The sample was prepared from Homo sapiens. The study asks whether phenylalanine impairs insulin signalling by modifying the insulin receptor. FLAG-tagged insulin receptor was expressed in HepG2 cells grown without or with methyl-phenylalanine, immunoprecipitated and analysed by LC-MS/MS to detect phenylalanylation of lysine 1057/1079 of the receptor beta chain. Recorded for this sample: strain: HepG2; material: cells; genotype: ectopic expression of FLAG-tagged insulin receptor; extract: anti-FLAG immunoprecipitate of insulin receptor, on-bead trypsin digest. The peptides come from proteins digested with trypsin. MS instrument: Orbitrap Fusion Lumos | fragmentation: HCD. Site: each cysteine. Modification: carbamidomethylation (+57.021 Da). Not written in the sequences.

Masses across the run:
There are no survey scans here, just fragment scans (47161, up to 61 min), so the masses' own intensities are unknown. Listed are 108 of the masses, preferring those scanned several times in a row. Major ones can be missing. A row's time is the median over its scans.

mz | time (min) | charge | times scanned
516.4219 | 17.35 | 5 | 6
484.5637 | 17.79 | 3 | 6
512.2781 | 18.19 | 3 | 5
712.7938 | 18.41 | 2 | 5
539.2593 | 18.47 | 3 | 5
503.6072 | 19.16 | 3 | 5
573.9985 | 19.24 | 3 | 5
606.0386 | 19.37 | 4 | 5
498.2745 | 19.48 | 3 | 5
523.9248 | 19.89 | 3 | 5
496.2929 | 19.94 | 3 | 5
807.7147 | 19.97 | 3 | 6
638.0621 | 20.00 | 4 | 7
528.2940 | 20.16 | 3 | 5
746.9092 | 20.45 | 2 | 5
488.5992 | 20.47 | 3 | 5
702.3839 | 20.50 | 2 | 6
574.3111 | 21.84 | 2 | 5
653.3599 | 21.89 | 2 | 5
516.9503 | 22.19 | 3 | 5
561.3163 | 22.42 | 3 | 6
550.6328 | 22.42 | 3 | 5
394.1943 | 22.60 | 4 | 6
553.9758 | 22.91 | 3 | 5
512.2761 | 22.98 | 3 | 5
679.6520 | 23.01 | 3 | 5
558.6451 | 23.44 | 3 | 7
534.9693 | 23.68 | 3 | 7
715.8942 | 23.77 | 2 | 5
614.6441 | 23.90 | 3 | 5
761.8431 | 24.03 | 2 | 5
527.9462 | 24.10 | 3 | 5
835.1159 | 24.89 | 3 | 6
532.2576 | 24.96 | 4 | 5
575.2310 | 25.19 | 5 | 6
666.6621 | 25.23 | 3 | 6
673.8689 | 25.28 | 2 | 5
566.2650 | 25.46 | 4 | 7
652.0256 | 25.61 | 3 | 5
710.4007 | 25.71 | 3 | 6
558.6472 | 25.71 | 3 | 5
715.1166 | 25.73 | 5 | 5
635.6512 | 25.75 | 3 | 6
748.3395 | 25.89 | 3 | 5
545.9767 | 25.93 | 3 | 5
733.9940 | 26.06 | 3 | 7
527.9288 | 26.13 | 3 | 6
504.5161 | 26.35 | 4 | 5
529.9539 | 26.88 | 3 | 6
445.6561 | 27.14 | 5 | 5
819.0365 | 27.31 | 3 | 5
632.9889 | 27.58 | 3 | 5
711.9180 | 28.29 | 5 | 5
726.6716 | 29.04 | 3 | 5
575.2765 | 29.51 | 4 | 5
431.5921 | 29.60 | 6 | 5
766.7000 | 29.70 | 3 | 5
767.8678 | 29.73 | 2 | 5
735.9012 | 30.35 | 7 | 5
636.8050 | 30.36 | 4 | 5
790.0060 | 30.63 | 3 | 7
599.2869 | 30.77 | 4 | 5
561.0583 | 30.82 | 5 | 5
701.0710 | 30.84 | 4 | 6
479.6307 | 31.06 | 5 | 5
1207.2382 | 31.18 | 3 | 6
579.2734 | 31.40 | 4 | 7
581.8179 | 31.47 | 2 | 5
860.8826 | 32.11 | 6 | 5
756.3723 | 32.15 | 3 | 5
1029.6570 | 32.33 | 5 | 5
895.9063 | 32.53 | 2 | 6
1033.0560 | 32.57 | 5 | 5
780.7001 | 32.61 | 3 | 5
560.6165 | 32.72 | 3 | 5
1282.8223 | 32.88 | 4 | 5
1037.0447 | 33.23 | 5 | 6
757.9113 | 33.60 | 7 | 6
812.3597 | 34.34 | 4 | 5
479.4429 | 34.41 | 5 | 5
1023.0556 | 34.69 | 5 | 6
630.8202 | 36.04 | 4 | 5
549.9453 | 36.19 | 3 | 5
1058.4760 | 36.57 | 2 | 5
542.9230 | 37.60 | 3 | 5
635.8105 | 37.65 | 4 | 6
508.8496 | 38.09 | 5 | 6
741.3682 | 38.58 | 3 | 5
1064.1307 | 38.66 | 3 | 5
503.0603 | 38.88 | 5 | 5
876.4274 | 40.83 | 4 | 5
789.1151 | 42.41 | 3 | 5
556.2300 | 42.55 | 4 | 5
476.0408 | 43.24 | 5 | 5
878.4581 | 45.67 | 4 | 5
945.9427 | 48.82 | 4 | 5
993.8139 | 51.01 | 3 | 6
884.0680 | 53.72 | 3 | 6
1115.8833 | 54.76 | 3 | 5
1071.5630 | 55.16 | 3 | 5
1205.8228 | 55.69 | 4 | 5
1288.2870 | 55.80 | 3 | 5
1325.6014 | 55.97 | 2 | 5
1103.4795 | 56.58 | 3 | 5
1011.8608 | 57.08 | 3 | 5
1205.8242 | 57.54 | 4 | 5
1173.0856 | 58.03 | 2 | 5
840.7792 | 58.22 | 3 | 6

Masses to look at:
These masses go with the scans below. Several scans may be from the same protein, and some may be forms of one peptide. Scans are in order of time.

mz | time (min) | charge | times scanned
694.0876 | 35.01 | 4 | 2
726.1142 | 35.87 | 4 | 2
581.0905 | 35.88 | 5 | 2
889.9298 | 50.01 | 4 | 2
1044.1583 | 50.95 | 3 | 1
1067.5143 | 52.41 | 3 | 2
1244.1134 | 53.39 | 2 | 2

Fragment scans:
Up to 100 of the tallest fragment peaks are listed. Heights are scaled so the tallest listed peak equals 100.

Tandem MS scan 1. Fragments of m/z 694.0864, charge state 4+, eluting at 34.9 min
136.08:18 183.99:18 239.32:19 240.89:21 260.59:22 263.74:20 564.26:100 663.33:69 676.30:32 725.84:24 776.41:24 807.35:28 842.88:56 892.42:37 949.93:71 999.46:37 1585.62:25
Candidate: DHEKAEFEVHEVYAVDVLVSSGEGK
Match confidence: 90%
Peaks accounted for: imm Y (136.08), y6 (564.26), y7 (663.33), b11++ (676.30), b12++ (725.84), y8 (776.41), b13++ (807.35), b14++ (842.88), b15++ (892.42), b16++ (949.93), b17++ (999.46)

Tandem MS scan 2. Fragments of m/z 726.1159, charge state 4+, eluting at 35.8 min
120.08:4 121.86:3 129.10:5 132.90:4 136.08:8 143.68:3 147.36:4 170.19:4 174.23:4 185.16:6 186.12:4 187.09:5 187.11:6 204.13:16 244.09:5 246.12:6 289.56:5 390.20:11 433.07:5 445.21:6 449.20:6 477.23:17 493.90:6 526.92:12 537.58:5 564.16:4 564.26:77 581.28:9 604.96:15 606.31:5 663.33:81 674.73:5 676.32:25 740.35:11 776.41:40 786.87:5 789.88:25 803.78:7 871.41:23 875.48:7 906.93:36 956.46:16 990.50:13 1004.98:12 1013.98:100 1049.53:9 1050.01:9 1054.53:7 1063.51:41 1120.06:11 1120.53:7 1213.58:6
Against scan 1, this peptide measures about 128.12 Da heavier. Shared peaks include scan 1's y6, y7 and y8. Shifted by that mass, divided by the ion's charge: scan 1's b11++ to 740.35 (b12++ here), b13++ to 871.41 (b14++ here), b14++ to 906.93 (b15++ here), b15++ to 956.46 (b16++ here), b16++ to 1013.98 (b17++ here).
Candidate: KDHEKAEFEVHEVYAVDVLVSSGEGK
Match confidence: 90%
Peaks accounted for: imm F (120.08), y1-H2O (129.10), imm Y (136.08), y2-H2O (186.12), y4-NH3++ (187.09), y2-NH3 (187.11), y2 (204.13), internal GEG (244.09), y4 (390.20), y5 (477.23), b12+++ (493.90), b13+++ (526.92), y6 (564.26), b14+++ (581.28), b15+++ (604.96), y7 (663.33), b17+++ (676.32), b12++ (740.35), y8 (776.41), b13++ (789.88), b14++ (871.41), y9 (875.48), b15++ (906.93), b16++ (956.46), y10 (990.50), b17-H2O++ (1004.98), b17++ (1013.98), b18++ (1063.51), b19++ (1120.06), b10 (1213.58)

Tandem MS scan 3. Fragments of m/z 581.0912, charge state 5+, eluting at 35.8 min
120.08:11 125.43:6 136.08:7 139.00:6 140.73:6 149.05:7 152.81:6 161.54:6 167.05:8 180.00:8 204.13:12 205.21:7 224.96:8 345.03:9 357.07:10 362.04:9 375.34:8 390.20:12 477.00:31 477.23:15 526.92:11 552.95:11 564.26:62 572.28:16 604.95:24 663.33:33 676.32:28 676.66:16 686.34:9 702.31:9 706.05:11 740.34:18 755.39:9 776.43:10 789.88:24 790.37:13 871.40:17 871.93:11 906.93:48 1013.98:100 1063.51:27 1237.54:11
Same neutral mass as scan 2, at another charge and at about the same time. Shared peaks include that scan's b17+++, b18++, y2, y4, y5, y6, y7 and y8.
Candidate: KDHEKAEFEVHEVYAVDVLVSSGEGK
Match confidence: 90%
Peaks accounted for: imm F (120.08), imm Y (136.08), y2 (204.13), y4 (390.20), y5 (477.23), b13+++ (526.92), y6 (564.26), b15+++ (604.95), y7 (663.33), b17+++ (676.32), b12++ (740.34), y8 (776.43), b13++ (789.88), b14++ (871.40), b15++ (906.93), b17++ (1013.98), b18++ (1063.51)

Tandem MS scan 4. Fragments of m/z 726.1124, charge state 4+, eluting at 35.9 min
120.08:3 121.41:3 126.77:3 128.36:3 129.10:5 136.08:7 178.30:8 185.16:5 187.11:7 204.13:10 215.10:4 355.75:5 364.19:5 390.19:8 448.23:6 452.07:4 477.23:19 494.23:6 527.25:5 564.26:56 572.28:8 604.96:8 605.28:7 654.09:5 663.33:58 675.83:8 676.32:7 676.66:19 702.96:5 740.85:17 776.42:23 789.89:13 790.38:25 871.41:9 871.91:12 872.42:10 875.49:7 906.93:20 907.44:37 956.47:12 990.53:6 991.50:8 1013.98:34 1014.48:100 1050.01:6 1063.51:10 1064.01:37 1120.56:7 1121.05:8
The same neutral mass as scan 3, in a different charge state and at about the same time. Shared peaks include that scan's b17+++, b18++, y2, y4, y5, y6, y7 and y8.
Candidate: KDHEKAEFEVHEVYAVDVLVSSGEGK
Match confidence: 90%
Peaks accounted for: imm F (120.08), y1-H2O (129.10), imm Y (136.08), y2-NH3 (187.11), y2 (204.13), internal VD (215.10), y4 (390.19), y5 (477.23), y6 (564.26), b15+++ (604.96), y7 (663.33), b11++ (675.83), b17+++ (676.32), y8 (776.42), b13++ (789.89), b14++ (871.41), b14++ iso1 (871.91), y9 (875.49), b15++ (906.93), b15++ iso1 (907.44), b16++ (956.47), b17++ (1013.98), b18++ (1063.51)

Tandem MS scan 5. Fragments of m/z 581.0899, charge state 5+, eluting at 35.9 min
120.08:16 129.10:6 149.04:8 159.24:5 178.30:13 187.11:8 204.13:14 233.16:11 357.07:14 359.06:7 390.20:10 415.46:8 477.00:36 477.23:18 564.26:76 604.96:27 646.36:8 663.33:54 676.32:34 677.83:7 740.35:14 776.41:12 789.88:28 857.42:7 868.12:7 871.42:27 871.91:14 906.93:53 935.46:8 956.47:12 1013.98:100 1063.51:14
Same precursor as scan 3 and at about the same time. Recurring here: that scan's b17+++, b18++, y2, y4, y5, y6, y7 and y8.
Candidate: KDHEKAEFEVHEVYAVDVLVSSGEGK
Match confidence: 90%
Peaks accounted for: imm F (120.08), y1-H2O (129.10), y2-NH3 (187.11), y2 (204.13), y4 (390.20), y5 (477.23), y6 (564.26), b15+++ (604.96), y7 (663.33), b17+++ (676.32), b12++ (740.35), y8 (776.41), b13++ (789.88), b14++ (871.42), b15++ (906.93), b16++ (956.47), b17++ (1013.98), b18++ (1063.51)

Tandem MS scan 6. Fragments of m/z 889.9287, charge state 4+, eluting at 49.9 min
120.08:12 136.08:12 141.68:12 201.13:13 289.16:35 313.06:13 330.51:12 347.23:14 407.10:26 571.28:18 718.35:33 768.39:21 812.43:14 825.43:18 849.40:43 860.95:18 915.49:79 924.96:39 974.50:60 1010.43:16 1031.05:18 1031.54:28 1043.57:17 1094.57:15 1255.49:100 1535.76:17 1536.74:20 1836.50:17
Candidate: RGEDLFMCMDIQLVEALCGFQKPISTLDNR
Match confidence: 90%
Peaks accounted for: imm F (120.08), internal IS (201.13), y2 (289.16), internal CMD (407.10), b5 (571.28), b6 (718.35), y13++ (768.39), b7 (849.40), y8 (915.49), y16++ (924.96), y17++ (974.50), y18++ (1031.05), y9 (1043.57), b10 (1255.49), y13 (1535.76)

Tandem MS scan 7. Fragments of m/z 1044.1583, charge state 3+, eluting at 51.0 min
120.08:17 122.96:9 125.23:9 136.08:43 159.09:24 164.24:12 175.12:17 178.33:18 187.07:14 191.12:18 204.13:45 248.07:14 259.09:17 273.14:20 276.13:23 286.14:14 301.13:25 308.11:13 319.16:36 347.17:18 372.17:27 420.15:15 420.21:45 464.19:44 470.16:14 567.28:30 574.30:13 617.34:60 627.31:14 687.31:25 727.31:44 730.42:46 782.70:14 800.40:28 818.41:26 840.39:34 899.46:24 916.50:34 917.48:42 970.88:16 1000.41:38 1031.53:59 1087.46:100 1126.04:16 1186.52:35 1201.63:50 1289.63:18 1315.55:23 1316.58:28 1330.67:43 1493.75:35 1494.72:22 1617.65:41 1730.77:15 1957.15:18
Candidate: AFGAAGETIVIEELLDGEEVSCLCFTDGK
Match confidence: 99%
Peaks accounted for: imm F (120.08), internal GE (187.07), a2 (191.12), y2 (204.13), internal EE (259.09), b3 (276.13), internal CF (308.11), y3 (319.16), b4 (347.17), internal IEE (372.17), y4 (420.21), y5 (567.28), b8-H2O (687.31), y6 (727.31), b9-H2O (800.40), b9 (818.41), y7 (840.39), b10-H2O (899.46), b10 (917.48), y8 (1000.41), y9 (1087.46), y10 (1186.52), y11 (1315.55)

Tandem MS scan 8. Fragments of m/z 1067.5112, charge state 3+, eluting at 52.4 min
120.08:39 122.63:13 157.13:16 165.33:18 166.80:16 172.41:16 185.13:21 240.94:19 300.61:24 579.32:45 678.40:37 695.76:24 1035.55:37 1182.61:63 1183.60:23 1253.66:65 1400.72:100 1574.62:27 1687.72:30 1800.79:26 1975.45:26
Candidate: ALEENEISEHCFDLIFAFDEIVALGYR
Match confidence: 90%
Peaks accounted for: imm F (120.08), a2 (157.13), b2 (185.13), y5 (579.32), y6 (678.40), y9 (1035.55), y10 (1182.61), y11 (1253.66), y12 (1400.72), b13 (1574.62), b14 (1687.72), b15 (1800.79)

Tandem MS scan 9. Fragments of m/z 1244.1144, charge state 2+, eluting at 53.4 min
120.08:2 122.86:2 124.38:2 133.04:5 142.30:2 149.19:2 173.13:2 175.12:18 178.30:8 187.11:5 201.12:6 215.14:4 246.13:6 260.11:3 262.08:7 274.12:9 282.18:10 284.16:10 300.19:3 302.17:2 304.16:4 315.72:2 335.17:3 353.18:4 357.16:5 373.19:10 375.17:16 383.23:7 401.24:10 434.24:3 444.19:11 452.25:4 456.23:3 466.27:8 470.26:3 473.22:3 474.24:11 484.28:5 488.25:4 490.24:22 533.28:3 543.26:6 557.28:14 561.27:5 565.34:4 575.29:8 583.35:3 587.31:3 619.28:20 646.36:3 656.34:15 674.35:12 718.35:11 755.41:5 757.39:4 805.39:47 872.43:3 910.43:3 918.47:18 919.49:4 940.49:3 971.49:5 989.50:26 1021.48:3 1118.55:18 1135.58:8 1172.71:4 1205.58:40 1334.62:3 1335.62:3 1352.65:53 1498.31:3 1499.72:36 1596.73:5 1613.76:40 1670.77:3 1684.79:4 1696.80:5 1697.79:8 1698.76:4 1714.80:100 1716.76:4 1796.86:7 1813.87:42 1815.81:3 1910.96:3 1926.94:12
Candidate: VSLTCLVTNFFSEAISVEWER
Match confidence: 99%
Peaks accounted for: imm F (120.08), imm C(cam) (133.04), internal SL-CO (173.13), y1 (175.12), b2 (187.11), internal SL (201.12), internal LT (215.14), internal CL-CO (246.13), internal TC (262.08), internal CL (274.12), b3-H2O (282.18), internal SLT-H2O (284.16), b3 (300.19), internal SLT (302.17), y2 (304.16), internal LTC-H2O (357.16), internal CLV (373.19), internal LTC (375.17), b4-H2O (383.23), b4 (401.24), y3-NH3 (473.22), internal TCLV (474.24), internal LTCL (488.25), y3 (490.24), a5 (533.28), b5-H2O (543.26), b5 (561.27), y4 (619.28), a6 (646.36), b6-H2O (656.34), b6 (674.35), y5 (718.35), b7-H2O (755.41), y6 (805.39), y7 (918.47), b9-NH3 (971.49), y8 (989.50), y9 (1118.55), b10 (1135.58), y10 (1205.58), y11-NH3 (1335.62), y11 (1352.65), y12 (1499.72), y13-NH3 (1596.73), y13 (1613.76), y14-H2O (1696.80), y14-NH3 (1697.79), y14 (1714.80), y15-NH3 (1796.86), y15 (1813.87), y16 (1926.94)

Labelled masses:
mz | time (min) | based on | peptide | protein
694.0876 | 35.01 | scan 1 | DHEKAEFEVHEVYAVDVLVSSGEGK | PA2G4
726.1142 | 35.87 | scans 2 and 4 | KDHEKAEFEVHEVYAVDVLVSSGEGK | PA2G4
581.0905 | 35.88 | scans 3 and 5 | KDHEKAEFEVHEVYAVDVLVSSGEGK | PA2G4
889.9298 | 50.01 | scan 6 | RGEDLFMCMDIQLVEALCGFQKPISTLDNR | DNAJA1
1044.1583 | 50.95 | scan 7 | AFGAAGETIVIEELLDGEEVSCLCFTDGK | GART
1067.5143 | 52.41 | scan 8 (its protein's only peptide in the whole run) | ALEENEISEHCFDLIFAFDEIVALGYR | ARCN1 (rests on one peptide)
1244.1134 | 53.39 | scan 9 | VSLTCLVTNFFSEAISVEWER | -

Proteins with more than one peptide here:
- Scans 1, 2, 3, 4 and 5: 2 peptides of Proliferation-associated protein 2G4 (PA2G4, Q9UQ80). These scans cover residues 211-236 of its 394 residues.